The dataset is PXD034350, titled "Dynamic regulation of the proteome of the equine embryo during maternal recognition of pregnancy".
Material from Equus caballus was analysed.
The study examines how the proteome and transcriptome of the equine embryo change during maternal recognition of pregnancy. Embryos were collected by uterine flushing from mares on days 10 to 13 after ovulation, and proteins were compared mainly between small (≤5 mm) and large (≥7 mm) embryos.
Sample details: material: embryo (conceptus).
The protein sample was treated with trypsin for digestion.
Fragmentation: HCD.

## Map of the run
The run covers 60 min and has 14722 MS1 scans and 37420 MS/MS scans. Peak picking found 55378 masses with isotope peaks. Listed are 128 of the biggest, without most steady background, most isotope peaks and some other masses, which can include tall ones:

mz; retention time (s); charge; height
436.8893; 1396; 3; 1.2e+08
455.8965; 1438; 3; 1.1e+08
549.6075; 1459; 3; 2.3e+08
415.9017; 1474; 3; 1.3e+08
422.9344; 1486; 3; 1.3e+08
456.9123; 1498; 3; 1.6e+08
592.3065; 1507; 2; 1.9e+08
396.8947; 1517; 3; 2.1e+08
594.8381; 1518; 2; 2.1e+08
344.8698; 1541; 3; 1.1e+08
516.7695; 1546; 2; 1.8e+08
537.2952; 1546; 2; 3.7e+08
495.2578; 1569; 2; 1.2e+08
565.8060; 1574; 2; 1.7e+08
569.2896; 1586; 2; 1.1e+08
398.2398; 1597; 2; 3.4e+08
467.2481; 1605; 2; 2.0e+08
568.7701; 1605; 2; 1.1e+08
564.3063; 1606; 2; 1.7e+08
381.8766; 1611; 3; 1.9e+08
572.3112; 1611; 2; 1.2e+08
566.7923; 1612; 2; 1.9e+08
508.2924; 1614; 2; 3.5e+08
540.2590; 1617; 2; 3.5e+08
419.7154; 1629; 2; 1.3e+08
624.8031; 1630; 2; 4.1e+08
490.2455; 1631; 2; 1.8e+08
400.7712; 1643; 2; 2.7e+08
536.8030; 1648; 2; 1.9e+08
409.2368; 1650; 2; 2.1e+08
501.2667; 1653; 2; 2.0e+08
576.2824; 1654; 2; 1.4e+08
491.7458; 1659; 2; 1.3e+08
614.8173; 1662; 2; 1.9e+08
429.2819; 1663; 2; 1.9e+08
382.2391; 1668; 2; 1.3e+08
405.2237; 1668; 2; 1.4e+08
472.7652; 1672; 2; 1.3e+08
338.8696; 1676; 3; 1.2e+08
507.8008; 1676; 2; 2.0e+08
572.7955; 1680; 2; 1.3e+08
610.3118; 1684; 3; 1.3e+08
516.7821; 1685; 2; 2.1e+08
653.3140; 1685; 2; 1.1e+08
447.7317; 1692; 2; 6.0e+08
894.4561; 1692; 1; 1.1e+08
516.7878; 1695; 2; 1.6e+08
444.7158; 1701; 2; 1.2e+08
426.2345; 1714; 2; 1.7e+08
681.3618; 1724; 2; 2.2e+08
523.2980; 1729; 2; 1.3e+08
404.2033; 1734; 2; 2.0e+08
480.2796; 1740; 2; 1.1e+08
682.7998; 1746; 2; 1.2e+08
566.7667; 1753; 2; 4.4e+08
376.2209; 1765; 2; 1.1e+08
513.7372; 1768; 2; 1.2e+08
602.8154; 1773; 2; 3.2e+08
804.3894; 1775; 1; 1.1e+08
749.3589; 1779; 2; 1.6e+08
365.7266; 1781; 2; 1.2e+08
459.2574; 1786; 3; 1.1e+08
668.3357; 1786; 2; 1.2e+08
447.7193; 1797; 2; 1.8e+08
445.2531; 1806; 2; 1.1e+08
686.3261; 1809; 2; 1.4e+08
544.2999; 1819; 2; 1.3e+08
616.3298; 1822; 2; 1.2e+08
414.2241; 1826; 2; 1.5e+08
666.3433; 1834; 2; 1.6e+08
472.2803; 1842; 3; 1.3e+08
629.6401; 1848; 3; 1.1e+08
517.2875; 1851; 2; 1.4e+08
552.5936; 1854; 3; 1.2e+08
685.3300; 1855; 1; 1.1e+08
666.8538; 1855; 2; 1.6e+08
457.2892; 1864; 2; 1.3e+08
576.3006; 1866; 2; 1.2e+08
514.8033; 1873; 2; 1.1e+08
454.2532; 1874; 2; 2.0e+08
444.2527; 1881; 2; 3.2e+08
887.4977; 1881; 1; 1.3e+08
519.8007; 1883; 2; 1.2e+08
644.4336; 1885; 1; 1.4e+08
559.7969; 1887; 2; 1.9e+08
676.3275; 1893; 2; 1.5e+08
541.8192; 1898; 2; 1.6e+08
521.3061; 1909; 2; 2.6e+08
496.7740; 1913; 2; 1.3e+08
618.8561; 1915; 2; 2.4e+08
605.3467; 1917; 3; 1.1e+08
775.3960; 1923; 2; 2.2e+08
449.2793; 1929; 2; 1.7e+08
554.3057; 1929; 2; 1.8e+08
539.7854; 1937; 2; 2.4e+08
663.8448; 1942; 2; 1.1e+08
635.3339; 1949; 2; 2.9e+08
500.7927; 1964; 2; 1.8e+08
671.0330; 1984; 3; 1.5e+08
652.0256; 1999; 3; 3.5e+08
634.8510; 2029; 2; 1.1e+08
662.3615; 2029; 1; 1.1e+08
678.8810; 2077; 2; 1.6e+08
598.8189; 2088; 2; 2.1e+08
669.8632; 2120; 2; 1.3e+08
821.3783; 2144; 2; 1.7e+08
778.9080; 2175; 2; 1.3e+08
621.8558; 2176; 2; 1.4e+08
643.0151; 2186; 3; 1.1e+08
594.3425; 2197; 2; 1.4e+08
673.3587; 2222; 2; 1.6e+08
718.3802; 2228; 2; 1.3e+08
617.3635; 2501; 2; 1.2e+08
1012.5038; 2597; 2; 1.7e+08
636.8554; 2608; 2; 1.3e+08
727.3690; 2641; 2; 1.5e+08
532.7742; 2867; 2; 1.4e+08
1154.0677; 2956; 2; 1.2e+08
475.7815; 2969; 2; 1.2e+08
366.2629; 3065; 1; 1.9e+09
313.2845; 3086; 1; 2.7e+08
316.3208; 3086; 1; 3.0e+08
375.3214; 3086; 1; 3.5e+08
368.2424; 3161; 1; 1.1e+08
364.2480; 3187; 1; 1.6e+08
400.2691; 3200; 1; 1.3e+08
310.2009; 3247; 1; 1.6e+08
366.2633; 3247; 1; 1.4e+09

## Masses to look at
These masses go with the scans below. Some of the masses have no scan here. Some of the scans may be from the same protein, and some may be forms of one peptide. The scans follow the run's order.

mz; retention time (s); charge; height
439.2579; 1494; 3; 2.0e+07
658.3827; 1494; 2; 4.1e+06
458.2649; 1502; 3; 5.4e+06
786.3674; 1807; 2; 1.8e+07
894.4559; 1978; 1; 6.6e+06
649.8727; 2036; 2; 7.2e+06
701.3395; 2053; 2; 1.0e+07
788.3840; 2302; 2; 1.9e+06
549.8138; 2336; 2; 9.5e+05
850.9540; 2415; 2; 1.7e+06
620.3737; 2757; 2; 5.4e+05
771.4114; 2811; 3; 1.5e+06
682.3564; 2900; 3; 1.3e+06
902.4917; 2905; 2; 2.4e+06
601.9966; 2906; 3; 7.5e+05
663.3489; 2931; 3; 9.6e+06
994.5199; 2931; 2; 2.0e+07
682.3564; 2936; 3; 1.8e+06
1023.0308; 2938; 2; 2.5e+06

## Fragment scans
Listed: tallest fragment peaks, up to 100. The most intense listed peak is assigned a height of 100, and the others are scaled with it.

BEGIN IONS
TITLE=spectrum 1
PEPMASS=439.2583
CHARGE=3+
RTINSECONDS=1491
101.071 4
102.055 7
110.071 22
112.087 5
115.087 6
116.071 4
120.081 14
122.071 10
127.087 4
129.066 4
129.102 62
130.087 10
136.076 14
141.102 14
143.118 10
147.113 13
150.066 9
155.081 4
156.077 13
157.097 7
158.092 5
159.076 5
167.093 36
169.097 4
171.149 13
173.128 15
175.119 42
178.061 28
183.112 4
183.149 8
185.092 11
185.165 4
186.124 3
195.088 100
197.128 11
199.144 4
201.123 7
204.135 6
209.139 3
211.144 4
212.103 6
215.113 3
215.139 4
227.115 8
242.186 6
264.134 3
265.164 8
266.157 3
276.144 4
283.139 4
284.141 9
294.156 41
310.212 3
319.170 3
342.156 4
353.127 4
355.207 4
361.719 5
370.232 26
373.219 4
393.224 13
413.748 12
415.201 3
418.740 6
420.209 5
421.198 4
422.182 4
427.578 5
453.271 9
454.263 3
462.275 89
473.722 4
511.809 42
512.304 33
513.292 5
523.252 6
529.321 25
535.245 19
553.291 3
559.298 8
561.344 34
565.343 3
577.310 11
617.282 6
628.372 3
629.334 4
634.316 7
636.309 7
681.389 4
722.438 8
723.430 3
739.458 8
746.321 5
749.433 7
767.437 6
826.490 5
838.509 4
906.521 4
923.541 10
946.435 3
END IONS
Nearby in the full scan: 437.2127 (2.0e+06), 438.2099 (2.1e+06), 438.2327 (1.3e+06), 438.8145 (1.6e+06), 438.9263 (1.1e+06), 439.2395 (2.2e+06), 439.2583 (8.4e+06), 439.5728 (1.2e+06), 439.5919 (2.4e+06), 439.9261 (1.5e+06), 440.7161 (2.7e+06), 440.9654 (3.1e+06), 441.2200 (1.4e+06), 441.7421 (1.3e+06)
Leading candidate: GHVVPSPLPTRR 0.99
Protein: Calcium regulated heat stable protein 1 (CARHSP1, A0A9L0SDF3)
Ion assignments:
Imm-H	110.071
Imm-R-17	112.087
int. PS-28	157.097
y1-17	158.092
a2	167.093
int. VV-28	171.149
y1	175.119
int. PL-28	183.149
int. PS	185.092
b2	195.088
int. VP	197.128
int. VV	199.144
int. PL	211.144
y4^2	265.164
b3-18	276.144
b3	294.156
int. PTR	355.207
y6-17^2	361.719
y6^2	370.232
b4	393.224
y7^2	413.748
y8-18^2	453.271
y8^2	462.275
y9^2	511.809
y4	529.321
b6-18	559.298
y10^2	561.344
int. PLPTR	565.343
b6	577.310
y6-17	722.438
y6	739.458
y7	826.490
y8-17	906.521
y8	923.541

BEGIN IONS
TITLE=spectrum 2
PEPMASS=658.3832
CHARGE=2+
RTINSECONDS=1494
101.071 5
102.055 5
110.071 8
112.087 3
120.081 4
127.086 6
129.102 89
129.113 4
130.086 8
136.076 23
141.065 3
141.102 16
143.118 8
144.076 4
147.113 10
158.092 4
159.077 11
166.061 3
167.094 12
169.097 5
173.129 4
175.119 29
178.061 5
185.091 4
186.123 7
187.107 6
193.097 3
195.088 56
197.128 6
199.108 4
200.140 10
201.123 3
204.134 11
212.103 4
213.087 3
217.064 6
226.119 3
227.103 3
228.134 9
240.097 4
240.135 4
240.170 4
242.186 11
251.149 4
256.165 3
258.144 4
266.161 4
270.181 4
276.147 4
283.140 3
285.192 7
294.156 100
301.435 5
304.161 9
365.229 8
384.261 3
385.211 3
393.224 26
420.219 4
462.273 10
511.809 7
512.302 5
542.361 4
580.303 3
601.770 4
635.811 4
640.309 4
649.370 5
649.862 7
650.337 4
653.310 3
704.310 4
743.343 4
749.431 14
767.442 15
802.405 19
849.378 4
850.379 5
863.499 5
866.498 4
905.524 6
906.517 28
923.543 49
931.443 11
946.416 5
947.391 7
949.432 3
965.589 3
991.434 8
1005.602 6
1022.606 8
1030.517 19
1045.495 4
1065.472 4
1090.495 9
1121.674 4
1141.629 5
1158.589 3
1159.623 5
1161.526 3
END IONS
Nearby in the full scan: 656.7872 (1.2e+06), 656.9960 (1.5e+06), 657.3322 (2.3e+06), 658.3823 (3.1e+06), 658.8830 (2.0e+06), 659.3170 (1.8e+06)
Same neutral mass as scan 1, at another charge and at about the same time. Shared peaks include that scan's b2, b3, b4, y1, y8, y8^2 and y9^2.
Leading candidate: GHVVPSPLPTRR 0.90
Protein: Calcium regulated heat stable protein 1 (CARHSP1, A0A9L0SDF3)
Ion assignments:
Imm-H	110.071
Imm-R-17	112.087
Imm-R	129.113
y1-17	158.092
a2	167.094
y1	175.119
int. PS	185.091
b2	195.088
int. VP	197.128
int. PT	199.108
a3	266.161
b3-18	276.147
b3	294.156
a4	365.229
b4	393.224
y8^2	462.273
y9^2	511.809
precursor-18^2	649.370
precursor-17^2	649.862
b9-18	866.498
y8-18	905.524
y8-17	906.517
y8	923.543
y9	1022.606
y10	1121.674

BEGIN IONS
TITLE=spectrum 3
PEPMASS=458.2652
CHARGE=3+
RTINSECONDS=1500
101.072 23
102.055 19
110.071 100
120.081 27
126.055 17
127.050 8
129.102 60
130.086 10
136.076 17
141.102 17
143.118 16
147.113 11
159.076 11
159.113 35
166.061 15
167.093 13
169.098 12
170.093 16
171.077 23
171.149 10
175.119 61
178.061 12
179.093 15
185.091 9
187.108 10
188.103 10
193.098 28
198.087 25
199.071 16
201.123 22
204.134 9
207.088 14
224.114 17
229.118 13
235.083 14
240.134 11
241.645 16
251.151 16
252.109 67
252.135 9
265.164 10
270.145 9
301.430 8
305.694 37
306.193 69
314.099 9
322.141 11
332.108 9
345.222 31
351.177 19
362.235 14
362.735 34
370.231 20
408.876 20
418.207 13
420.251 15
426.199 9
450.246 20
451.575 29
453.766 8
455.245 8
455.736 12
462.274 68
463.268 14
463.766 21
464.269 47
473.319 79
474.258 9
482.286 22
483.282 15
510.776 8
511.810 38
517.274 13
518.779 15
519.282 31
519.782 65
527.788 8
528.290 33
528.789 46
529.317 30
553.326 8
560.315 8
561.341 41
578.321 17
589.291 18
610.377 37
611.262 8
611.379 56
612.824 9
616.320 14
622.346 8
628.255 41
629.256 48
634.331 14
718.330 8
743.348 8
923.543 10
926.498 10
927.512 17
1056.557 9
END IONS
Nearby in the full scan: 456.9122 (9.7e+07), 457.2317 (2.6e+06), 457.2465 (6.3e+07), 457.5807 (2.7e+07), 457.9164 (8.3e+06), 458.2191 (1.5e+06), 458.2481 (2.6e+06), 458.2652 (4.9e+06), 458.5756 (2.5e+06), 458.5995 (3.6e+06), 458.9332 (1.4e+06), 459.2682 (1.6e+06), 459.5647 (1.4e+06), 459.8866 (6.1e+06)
Against scan 1, this peptide measures about 57.02 Da heavier. The peaks in common include that scan's y1, y4, y4^2, y6^2, y8, y8^2, y9^2 and y10^2. Shifted by that mass: scan 1's b2 to 252.109, b3 to 351.177, b4 to 450.246, b6 to 634.331.
Leading candidate: GH(cam)VVPSPLPTRR 0.55; else (cam)-GHVVPSPLPTRR 0.15; else something unlisted 0.30
The doubt is over which residue is modified.
Protein: Calcium regulated heat stable protein 1 (CARHSP1, A0A9L0SDF3), if the peptide is right
Ion assignments, assuming the first:
Imm-H	110.071
y1	175.119
a2	224.114
b2	252.109
y4^2	265.164
b3	351.177
y6^2	370.231
b4	450.246
y8-17^2	453.766
y8^2	462.274
y9^2	511.810
y4	529.317
y10^2	561.341
b6-18	616.320
b6	634.331
y8	923.543

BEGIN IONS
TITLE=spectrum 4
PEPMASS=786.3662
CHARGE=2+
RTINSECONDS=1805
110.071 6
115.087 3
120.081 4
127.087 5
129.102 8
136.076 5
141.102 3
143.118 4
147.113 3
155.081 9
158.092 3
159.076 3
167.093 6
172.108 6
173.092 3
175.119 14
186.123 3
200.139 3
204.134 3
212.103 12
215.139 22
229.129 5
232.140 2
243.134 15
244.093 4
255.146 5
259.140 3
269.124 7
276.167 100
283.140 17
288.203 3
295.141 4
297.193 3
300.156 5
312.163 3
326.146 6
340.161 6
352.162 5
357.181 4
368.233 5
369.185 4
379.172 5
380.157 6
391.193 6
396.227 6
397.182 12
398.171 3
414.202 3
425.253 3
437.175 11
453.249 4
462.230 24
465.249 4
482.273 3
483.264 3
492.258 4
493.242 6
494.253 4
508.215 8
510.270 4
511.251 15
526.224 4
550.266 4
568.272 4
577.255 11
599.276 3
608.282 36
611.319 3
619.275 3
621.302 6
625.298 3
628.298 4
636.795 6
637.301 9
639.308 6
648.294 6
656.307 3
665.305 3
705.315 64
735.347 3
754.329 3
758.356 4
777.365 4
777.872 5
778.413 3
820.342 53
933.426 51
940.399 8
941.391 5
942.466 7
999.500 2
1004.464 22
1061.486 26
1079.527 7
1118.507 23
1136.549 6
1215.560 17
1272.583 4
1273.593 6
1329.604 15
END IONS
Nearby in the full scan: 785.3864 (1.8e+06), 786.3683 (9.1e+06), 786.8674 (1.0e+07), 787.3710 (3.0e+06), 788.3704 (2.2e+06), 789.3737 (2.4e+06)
Leading candidate: LEGGPGGALDGADADTR 0.99
Protein: Estradiol 17-beta-dehydrogenase (HSD17B1, A0A5K1UDC8)
Ion assignments:
int. GP-28	127.087
int. GP	155.081
y1-17	158.092
y1	175.119
int. GGP	212.103
a2	215.139
b2	243.134
int. EGG	244.093
y2-17	259.140
int. GGPG	269.124
y2	276.167
int. PGGA	283.140
b3	300.156
b4	357.181
y3	391.193
int. PGGAL	396.227
y4	462.230
b6-18	493.242
b6	511.251
b7-18	550.266
b7	568.272
y5	577.255
y13-18^2	599.276
y13^2	608.282
b8-18	621.302
y14^2	636.795
y14^2+i	637.301
b8	639.308
y6	648.294
y15^2	665.305
y7	705.315
precursor-18^2	777.365
precursor-18^2+i	777.872
y8	820.342
y9	933.426
y10	1004.464
y11	1061.486
y12	1118.507
y13	1215.560
y14	1272.583
y14+i	1273.593
y15	1329.604

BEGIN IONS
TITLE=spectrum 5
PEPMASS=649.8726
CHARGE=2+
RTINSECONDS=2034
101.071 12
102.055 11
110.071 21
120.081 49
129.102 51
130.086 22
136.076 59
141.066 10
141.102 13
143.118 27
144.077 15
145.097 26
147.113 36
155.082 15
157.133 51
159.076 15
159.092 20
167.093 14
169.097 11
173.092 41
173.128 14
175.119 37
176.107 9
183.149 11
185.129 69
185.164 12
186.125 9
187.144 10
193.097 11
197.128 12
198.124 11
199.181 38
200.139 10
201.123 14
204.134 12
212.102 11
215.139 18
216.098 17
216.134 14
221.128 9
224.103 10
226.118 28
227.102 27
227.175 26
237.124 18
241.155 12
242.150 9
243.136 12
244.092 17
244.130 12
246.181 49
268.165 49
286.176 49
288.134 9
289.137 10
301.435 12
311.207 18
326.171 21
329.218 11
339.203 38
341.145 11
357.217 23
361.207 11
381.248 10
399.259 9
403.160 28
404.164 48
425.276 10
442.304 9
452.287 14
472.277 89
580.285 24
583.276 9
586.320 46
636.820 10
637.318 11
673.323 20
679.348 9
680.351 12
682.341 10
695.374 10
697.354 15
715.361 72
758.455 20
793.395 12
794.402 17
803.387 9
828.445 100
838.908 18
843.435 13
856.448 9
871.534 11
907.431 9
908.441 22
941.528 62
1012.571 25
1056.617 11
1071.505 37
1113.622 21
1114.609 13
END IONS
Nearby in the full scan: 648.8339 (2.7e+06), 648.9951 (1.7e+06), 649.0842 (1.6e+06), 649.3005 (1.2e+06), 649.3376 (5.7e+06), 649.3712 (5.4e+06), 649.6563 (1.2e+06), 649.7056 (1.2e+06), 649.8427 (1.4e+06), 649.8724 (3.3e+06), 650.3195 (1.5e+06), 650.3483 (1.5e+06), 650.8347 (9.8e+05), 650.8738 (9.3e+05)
Leading candidate: LATALLENPEVK at M+1 0.99
Protein: Aminomethyltransferase (AMT, A0A5F5PNY2)
Ion assignments:
Imm-E	102.055
y1-18	129.102
y1-17	130.086
y1	147.113
a2	157.133
b2	185.129
int. ATA-18	226.118
int. ATA	244.130
y2	246.181
b3-18	268.165
b3	286.176
int. PEV	326.171
a4	329.218
b4-18	339.203
int. ENP	341.145
b4	357.217
int. TALL	399.259
b5-18	452.287
y4	472.277
y5	586.320
y6-18	697.354
y6	715.361
y7	828.445
y8	941.528
y9	1012.571
y10	1113.622

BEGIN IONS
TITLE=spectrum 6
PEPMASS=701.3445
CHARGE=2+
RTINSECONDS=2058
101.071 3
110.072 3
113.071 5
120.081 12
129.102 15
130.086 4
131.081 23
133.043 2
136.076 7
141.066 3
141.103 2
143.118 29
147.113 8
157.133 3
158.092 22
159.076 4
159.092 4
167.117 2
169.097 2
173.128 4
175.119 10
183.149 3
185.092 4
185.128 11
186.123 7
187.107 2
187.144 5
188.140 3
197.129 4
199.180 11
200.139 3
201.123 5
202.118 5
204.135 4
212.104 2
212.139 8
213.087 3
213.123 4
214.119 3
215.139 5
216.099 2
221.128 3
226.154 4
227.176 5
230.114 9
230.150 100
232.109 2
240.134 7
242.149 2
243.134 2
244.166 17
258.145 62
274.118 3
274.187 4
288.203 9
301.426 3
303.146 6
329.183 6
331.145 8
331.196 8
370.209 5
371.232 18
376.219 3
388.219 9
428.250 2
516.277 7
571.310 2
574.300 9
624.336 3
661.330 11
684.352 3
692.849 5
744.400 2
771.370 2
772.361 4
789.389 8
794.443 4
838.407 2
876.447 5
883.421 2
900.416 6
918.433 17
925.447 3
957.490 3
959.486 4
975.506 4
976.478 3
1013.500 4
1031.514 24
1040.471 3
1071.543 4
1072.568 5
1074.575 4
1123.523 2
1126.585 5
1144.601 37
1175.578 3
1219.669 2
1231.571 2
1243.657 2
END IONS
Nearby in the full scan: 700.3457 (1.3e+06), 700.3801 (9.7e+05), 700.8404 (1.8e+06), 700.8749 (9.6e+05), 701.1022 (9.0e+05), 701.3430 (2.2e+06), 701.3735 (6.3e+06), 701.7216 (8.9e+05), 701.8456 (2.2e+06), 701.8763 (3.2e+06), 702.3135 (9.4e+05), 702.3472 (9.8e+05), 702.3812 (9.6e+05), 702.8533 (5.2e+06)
Leading candidate: (cam)-IC(cam)NYGLTFTQK 0.90
Protein: Non-selective voltage-gated ion channel VDAC3 (VDAC3, A0A3Q2LEJ5)
Ion assignments:
Imm-Q	101.071
Imm-F	120.081
y1-18	129.102
y1-17	130.086
Imm-C(cam)	133.043
Imm-Y	136.076
a1	143.118
y1	147.113
y2-17	258.145
a2	303.146
b2	331.145
y3	376.219
y5	624.336
y7	794.443
y8	957.490
y9	1071.543
y10	1231.571

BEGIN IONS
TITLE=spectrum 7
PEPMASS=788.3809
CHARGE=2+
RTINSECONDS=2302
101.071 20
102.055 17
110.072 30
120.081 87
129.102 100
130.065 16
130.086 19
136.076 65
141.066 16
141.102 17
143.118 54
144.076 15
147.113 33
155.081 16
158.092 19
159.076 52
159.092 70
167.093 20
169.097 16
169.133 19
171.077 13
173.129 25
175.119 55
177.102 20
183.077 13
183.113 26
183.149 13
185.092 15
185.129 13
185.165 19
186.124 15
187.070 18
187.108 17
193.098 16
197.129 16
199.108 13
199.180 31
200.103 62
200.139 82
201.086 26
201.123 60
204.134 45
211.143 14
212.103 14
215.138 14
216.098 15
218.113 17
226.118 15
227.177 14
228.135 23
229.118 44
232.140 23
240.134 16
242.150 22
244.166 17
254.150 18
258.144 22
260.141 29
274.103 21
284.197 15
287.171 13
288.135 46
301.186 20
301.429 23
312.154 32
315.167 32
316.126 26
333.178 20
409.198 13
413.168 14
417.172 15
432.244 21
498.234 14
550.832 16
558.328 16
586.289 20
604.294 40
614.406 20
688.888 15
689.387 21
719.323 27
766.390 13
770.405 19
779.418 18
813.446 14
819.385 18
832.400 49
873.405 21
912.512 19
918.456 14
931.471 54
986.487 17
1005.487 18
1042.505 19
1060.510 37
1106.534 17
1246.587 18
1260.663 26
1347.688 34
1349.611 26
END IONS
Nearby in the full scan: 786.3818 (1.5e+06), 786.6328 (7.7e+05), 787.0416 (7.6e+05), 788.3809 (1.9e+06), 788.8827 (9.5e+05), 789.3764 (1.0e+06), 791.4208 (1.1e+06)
Leading candidate: EVTWEVLDGDVE(cam)K 0.70; else EVTWEVLDGDVEK(cam) 0.05; else something unlisted 0.25
The doubt is over which residue is modified.
Protein: La ribonucleoprotein (SSB, A0A9L0S4G1), if the peptide is right
Ion assignments, assuming the first:
a1	102.055
y1-18	129.102
y1-17	130.086
y1	147.113
Imm-W	159.092
a2	201.123
b2	229.118
b3-18	312.154
y2-18	315.167
y2	333.178
y3	432.244
b4-18	498.234
y5-18	586.289
y5	604.294
y6	719.323
y7	832.400
y8	931.471
y9-18	1042.505
y9	1060.510
y10	1246.587

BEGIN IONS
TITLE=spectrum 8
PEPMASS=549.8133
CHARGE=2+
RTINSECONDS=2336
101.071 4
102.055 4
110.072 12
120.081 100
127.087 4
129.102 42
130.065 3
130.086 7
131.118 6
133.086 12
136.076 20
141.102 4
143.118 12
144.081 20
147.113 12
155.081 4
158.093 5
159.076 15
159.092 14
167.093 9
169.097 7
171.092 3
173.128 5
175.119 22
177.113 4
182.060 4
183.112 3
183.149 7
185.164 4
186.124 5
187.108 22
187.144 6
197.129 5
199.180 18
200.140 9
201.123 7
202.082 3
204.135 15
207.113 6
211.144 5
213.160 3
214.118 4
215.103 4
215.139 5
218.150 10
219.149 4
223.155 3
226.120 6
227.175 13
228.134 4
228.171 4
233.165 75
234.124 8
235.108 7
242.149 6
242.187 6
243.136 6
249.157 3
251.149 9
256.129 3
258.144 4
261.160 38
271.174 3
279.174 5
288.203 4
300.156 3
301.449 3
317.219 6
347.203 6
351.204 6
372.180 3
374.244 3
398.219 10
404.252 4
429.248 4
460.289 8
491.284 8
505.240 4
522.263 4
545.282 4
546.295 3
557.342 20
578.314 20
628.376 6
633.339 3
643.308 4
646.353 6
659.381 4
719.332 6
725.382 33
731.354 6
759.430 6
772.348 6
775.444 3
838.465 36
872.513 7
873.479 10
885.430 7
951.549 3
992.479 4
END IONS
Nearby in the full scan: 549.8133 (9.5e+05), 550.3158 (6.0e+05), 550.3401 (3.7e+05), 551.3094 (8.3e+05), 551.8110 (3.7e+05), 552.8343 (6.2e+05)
Leading candidate: FLLFSSSVAK 0.99
Protein: Prealbumin-like fold domain-containing protein (LOC100053583, A0A3Q2HBL8)
Ion assignments:
Imm-F	120.081
y1-18	129.102
y1-17	130.086
y1	147.113
y2-18	200.140
y2-17	201.123
y2	218.150
a2	233.165
int. SVA	258.144
b2	261.160
y3	317.219
b3	374.244
y4	404.252
y5	491.284
y6	578.314
y7	725.382
y8	838.465
y9	951.549

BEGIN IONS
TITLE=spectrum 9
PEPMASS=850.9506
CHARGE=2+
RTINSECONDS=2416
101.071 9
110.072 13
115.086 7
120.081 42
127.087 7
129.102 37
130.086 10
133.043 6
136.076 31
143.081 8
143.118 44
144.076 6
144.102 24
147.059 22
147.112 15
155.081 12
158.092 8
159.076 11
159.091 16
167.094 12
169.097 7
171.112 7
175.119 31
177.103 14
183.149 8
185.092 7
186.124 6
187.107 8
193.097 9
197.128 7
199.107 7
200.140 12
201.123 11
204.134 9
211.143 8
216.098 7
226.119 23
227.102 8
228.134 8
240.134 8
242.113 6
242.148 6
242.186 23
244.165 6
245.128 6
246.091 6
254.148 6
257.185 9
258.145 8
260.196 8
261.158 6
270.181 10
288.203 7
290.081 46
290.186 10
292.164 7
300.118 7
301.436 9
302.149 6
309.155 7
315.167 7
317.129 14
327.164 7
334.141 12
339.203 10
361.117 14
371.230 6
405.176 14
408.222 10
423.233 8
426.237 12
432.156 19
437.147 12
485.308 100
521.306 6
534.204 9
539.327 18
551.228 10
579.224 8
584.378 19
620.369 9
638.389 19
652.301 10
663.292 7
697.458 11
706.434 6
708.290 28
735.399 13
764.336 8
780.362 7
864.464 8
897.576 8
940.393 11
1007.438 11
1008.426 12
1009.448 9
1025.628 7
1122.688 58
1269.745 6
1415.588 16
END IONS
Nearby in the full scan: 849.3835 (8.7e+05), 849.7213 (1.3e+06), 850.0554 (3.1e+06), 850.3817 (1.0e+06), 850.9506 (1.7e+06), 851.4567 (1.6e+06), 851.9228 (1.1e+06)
Leading candidate: (carb)-AAMDFPGATVIVPQLK 0.85; else something unlisted 0.15
Protein: Aminomethyltransferase (AMT, A0A5F5PNY2)
Ion assignments:
Imm-Q	101.071
Imm-F	120.081
y1-18	129.102
y1-17	130.086
y1	147.112
a2	158.092
int. PGA	226.119
y2-18	242.186
y2	260.196
int. FPG	302.149
b3	317.129
int. PGAT	327.164
int. PQL	339.203
y3-17	371.230
int. PGATV	426.237
b4	432.156
y4	485.308
a5	551.228
b5	579.224
y5	584.378
y6	697.458
y8	897.576
y10	1025.628
y11	1122.688
y12	1269.745

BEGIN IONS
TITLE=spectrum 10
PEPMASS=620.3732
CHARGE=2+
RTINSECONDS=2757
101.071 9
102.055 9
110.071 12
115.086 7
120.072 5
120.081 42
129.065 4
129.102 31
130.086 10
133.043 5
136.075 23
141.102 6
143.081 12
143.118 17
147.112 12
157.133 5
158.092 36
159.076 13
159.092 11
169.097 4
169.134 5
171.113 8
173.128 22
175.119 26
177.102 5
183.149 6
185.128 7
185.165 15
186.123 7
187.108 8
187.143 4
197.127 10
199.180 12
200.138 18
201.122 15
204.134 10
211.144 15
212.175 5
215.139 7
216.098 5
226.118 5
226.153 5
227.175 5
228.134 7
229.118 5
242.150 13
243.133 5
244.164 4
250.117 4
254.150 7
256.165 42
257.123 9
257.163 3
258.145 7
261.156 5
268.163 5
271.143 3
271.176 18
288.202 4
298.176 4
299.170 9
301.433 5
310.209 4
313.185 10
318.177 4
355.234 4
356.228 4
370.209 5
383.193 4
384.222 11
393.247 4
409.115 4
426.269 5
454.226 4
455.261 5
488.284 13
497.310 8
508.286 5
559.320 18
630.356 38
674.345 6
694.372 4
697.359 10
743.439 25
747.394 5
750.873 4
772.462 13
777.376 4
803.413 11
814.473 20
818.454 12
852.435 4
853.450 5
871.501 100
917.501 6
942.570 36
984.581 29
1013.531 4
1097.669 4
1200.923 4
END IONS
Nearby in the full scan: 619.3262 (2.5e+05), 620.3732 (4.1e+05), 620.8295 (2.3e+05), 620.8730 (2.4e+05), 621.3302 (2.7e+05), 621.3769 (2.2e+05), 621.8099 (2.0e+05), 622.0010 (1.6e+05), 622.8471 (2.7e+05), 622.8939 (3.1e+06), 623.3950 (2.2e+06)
Leading candidate: AALLGALAAALER 0.98
Protein: Aldehyde dehydrogenase family 16 member A1 (ALDH16A1, A0A9L0TI87)
Ion assignments:
Imm-E	102.055
a2	115.086
b2	143.081
y1-17	158.092
y1	175.119
int. LGA	242.150
b3	256.165
int. GALA	313.185
int. ALLG	355.234
b5	426.269
y4	488.284
b6	497.310
y5	559.320
y6	630.356
y7	743.439
y8	814.473
y9	871.501
y10	984.581
y11	1097.669

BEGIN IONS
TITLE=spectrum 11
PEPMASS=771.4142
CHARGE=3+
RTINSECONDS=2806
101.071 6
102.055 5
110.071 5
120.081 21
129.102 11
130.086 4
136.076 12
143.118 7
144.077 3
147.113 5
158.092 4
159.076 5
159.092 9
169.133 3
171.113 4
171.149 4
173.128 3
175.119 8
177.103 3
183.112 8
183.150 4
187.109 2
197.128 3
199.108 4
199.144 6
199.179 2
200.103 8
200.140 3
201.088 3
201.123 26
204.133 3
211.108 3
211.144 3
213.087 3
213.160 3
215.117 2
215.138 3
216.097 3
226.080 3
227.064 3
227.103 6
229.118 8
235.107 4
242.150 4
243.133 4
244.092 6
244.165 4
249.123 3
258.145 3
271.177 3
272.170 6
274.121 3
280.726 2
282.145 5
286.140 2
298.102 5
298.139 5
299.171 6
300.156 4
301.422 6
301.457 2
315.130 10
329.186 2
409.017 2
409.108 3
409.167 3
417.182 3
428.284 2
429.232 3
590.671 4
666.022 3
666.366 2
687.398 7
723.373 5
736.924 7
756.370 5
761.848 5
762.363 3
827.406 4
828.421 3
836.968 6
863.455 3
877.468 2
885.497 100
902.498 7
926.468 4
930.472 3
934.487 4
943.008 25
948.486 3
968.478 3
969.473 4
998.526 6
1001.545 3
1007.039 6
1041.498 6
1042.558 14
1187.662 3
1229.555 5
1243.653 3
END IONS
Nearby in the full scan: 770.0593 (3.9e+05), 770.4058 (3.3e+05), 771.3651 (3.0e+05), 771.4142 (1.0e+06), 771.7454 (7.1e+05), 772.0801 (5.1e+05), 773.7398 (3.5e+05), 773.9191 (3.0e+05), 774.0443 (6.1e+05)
Leading candidate: EVAQDPEAVTEVFLTALRAPR 0.90
Protein: Estradiol 17-beta-dehydrogenase (HSD17B1, A0A5K1UDC8)
Ion assignments:
Imm-Q	101.071
a1	102.055
Imm-F	120.081
int. VA-28	143.118
y1-17	158.092
int. VA	171.113
y1	175.119
int. LT-18	197.128
int. PE-28	199.108
int. AQ	200.103
int. EA	201.088
a2	201.123
b2-18	211.108
int. DP	213.087
int. LT	215.138
int. QD-28	216.097
int. PE	227.103
b2	229.118
int. QD	244.092
y2	272.170
b3-18	282.145
int. PEA	298.139
int. VAQ	299.171
b3	300.156
int. AQD	315.130
int. VTEV	429.232
y12^2	687.398
y13^2	736.924
y15^2	836.968
y16^2	885.497
y17-17^2	934.487
y17^2	943.008
y18-17^2	998.526
y18^2	1007.039
y19^2	1042.558

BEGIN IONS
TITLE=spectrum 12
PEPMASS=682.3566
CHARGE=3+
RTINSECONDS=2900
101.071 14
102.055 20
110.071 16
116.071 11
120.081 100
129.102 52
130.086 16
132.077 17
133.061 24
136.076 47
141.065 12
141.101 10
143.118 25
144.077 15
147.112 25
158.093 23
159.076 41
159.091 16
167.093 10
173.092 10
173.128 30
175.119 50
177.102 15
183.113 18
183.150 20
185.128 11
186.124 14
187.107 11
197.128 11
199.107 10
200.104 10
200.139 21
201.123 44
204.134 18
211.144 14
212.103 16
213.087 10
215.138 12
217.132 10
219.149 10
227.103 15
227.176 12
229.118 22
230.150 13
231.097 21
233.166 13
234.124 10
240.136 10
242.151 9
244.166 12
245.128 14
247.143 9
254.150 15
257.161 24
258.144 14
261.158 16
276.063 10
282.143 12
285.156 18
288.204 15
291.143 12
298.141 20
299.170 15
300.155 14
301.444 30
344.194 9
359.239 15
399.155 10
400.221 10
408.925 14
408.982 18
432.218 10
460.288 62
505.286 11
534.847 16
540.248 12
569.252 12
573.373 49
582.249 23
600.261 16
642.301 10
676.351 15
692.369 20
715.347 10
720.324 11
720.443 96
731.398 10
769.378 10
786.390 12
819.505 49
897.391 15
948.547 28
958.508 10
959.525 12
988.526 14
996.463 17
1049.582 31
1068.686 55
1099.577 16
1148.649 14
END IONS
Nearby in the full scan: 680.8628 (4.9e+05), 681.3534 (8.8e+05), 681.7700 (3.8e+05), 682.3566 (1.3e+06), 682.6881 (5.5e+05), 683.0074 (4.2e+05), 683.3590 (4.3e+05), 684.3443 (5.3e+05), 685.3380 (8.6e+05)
Against scan 11, this peptide measures about 267.17 Da lighter. The peaks in common include scan 11's b2, b3 and y1.
Leading candidate: EVAQD(cam)PEAVTEVFLTALR 0.70; else something unlisted 0.30
Protein: Estradiol 17-beta-dehydrogenase (HSD17B1, A0A5K1UDC8), if the peptide is right
Ion assignments:
Imm-Q	101.071
a1	102.055
Imm-F	120.081
y1-17	158.093
y1	175.119
a2	201.123
b2	229.118
b3-18	282.143
y2	288.204
int. PEA	298.141
int. VAQ	299.170
b3	300.155
y3	359.239
y4	460.288
y5	573.373
b5-18	582.249
b5	600.261
precursor-18^3	676.351
y6	720.443
y7	819.505
b8	897.391
y8	948.547
y17^2	958.508
b9	996.463
y9	1049.582
y10	1148.649

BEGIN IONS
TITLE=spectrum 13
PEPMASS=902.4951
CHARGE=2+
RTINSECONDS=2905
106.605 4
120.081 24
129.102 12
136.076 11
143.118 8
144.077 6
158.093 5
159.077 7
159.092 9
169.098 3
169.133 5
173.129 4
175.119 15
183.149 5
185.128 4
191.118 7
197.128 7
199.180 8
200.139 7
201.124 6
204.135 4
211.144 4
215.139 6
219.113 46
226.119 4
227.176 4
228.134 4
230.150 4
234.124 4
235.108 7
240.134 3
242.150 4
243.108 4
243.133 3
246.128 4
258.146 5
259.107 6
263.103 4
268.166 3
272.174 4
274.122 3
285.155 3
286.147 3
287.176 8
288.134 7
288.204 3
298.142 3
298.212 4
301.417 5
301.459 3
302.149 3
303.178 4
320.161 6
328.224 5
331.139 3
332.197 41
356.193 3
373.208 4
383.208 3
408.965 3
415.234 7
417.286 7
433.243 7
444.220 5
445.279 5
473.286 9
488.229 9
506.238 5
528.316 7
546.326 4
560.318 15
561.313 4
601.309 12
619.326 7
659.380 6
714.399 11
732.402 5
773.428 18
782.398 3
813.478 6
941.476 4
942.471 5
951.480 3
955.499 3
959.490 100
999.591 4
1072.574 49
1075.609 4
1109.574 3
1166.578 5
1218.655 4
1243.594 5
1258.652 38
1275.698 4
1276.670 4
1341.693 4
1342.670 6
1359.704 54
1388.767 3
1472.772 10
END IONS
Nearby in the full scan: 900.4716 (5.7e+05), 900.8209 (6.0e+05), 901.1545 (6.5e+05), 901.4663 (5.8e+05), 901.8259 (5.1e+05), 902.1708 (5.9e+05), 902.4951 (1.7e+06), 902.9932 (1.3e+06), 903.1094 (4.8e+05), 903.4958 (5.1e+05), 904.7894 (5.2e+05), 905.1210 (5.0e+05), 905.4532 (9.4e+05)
Leading candidate: FALITWIGENVSGLQR 0.99
Protein: Coactosin-like protein (A0A9L0RRM0)
Ion assignments:
Imm-F	120.081
y1-17	158.093
Imm-W	159.092
y1	175.119
int. AL	185.128
a2	191.118
int. IT-18	197.128
int. LI-28	199.180
int. IT	215.139
b2	219.113
int. LI	227.176
int. SGL-18	240.134
int. LQ	242.150
int. SGL	258.146
y2-17	286.147
int. TW	288.134
int. ALI	298.212
y2	303.178
int. LIT	328.224
b3	332.197
a4	417.286
b4	445.279
y4	473.286
b5-18	528.316
b5	546.326
y5	560.318
y6	659.380
b6-18	714.399
b6	732.402
y7	773.428
y9-18	941.476
y9-17	942.471
y9	959.490
y10	1072.574
y11	1258.652
y12-18	1341.693
y12-17	1342.670
y12	1359.704
y13	1472.772

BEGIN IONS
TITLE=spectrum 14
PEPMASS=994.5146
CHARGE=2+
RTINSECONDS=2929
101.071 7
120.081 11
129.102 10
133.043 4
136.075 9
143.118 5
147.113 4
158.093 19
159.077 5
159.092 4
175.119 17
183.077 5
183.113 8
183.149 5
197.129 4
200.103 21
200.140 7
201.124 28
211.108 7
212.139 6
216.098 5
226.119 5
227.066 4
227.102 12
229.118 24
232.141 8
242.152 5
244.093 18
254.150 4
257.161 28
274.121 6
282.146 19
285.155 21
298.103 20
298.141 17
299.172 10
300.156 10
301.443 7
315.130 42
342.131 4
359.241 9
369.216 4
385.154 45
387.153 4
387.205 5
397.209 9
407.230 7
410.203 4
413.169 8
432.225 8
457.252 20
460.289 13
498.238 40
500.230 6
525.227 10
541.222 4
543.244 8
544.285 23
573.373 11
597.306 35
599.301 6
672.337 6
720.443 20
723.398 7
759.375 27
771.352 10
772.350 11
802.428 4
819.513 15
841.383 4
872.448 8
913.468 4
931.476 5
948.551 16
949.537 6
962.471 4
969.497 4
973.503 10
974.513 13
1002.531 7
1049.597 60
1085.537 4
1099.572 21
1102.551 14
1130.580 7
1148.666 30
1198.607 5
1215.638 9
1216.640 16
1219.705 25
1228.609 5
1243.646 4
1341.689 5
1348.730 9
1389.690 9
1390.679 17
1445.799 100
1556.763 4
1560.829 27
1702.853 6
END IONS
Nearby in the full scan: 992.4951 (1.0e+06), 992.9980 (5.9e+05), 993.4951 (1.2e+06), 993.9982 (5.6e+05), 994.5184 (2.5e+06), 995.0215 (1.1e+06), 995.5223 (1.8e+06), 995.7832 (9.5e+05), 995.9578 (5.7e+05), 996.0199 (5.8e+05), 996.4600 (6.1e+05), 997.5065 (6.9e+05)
Compared with scan 11, the neutral mass is about 324.21 Da lighter. Recurring here: scan 11's b2, b3 and y1. Shifted by that mass, divided by the ion's charge: scan 11's y16^2 to 723.398 (y13^2 here).
Leading candidate: EVAQDPEAVTEVFLTALR 0.90
Protein: Estradiol 17-beta-dehydrogenase (HSD17B1, A0A5K1UDC8)
Ion assignments:
Imm-Q	101.071
Imm-F	120.081
y1-17	158.093
y1	175.119
a2	201.124
b2-18	211.108
b2	229.118
b3-18	282.146
int. PEA	298.141
int. VAQ	299.172
b3	300.156
int. AQD	315.130
int. DPE	342.131
y3	359.241
int. PEAV	397.209
b4-18	410.203
int. DPEA	413.169
y4	460.289
b5-18	525.227
b5	543.244
y5	573.373
y6	720.443
y13^2	723.398
y7	819.513
y8	948.551
y9	1049.597
y10	1148.666
y11	1219.705
y13	1445.799
y14	1560.829

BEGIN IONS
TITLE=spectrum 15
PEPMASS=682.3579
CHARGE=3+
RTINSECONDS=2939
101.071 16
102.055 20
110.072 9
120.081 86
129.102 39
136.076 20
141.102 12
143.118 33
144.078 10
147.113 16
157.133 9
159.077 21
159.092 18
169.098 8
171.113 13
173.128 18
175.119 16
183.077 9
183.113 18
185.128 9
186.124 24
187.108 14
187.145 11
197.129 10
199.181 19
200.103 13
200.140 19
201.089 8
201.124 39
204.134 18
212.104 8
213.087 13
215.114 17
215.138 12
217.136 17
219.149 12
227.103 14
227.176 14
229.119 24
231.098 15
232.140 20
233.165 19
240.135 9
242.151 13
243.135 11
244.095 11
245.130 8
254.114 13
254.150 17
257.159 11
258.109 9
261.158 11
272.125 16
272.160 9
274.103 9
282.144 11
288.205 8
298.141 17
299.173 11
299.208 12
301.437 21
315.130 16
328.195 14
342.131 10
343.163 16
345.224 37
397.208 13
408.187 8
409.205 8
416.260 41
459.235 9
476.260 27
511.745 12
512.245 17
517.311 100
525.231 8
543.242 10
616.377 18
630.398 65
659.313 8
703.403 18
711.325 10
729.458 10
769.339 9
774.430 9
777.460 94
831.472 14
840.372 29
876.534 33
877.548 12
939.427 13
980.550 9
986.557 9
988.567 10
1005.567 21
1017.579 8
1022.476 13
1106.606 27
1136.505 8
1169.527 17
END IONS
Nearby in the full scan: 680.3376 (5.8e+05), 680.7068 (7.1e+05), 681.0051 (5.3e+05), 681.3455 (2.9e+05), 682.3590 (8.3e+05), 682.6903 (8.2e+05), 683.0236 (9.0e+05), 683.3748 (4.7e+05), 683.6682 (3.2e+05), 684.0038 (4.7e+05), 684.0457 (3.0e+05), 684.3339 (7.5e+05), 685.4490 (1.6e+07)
Leading candidate: unidentified

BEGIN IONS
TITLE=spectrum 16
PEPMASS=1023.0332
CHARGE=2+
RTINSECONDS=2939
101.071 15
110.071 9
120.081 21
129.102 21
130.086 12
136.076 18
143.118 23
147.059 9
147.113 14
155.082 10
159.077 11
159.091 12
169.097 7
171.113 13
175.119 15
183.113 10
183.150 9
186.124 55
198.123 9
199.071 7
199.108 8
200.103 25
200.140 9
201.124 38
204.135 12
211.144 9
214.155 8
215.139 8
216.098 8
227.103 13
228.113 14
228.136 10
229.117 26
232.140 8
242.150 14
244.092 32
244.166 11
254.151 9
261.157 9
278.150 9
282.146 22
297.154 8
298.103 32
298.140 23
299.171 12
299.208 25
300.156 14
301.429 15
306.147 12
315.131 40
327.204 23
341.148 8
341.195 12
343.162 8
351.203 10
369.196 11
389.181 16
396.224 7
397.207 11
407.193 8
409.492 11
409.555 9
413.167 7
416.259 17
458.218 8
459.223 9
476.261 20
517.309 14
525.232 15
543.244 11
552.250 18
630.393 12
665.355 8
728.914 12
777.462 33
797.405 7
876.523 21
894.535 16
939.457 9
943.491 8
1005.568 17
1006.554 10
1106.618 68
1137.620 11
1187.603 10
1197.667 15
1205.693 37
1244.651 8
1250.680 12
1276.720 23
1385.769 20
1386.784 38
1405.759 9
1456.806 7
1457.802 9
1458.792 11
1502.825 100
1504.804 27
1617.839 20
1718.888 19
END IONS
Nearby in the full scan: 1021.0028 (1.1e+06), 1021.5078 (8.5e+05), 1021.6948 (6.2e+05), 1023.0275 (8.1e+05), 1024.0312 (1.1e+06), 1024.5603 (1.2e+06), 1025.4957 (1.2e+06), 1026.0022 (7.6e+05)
Leading candidate: unidentified

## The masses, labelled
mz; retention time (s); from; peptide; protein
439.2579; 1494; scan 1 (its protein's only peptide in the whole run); GHVVPSPLPTRR; CARHSP1 (rests on one peptide)
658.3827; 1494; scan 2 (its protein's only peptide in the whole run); GHVVPSPLPTRR; CARHSP1 (rests on one peptide)
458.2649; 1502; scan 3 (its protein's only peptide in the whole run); GH(cam)VVPSPLPTRR (uncertain); CARHSP1, if the peptide is right (rests on one peptide)
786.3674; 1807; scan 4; LEGGPGGALDGADADTR; HSD17B1
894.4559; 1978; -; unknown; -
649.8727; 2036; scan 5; LATALLENPEVK at M+1; AMT
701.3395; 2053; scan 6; (cam)-IC(cam)NYGLTFTQK; VDAC3
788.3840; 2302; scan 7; EVTWEVLDGDVE(cam)K (uncertain); SSB, if the peptide is right
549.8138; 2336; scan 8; FLLFSSSVAK; Prealbumin-like fold domain-containing protein (A0A3Q2HBL8)
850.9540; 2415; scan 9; (carb)-AAMDFPGATVIVPQLK; AMT
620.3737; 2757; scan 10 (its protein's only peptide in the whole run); AALLGALAAALER; ALDH16A1 (rests on one peptide)
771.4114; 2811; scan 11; EVAQDPEAVTEVFLTALRAPR; HSD17B1
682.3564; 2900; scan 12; EVAQD(cam)PEAVTEVFLTALR (uncertain); HSD17B1, if the peptide is right
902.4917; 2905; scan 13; FALITWIGENVSGLQR; Coactosin-like protein (A0A9L0RRM0)
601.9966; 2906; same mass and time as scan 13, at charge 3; FALITWIGENVSGLQR; Coactosin-like protein (A0A9L0RRM0)
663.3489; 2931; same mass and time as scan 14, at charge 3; EVAQDPEAVTEVFLTALR; HSD17B1
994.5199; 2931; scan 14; EVAQDPEAVTEVFLTALR; HSD17B1
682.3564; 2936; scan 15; unknown; -
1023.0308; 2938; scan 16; unknown; -

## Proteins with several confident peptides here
- Scans 4, 11 and 14: 3 peptides of Estradiol 17-beta-dehydrogenase (HSD17B1, A0A5K1UDC8). These scans cover residues 197-213 and 229-249 of its 318 residues. Scan 12 may belong here too.
- Scans 5 and 9: 2 peptides of Aminomethyltransferase (AMT, A0A5F5PNY2). These scans cover residues 216-227 and 271-286 of its 376 residues.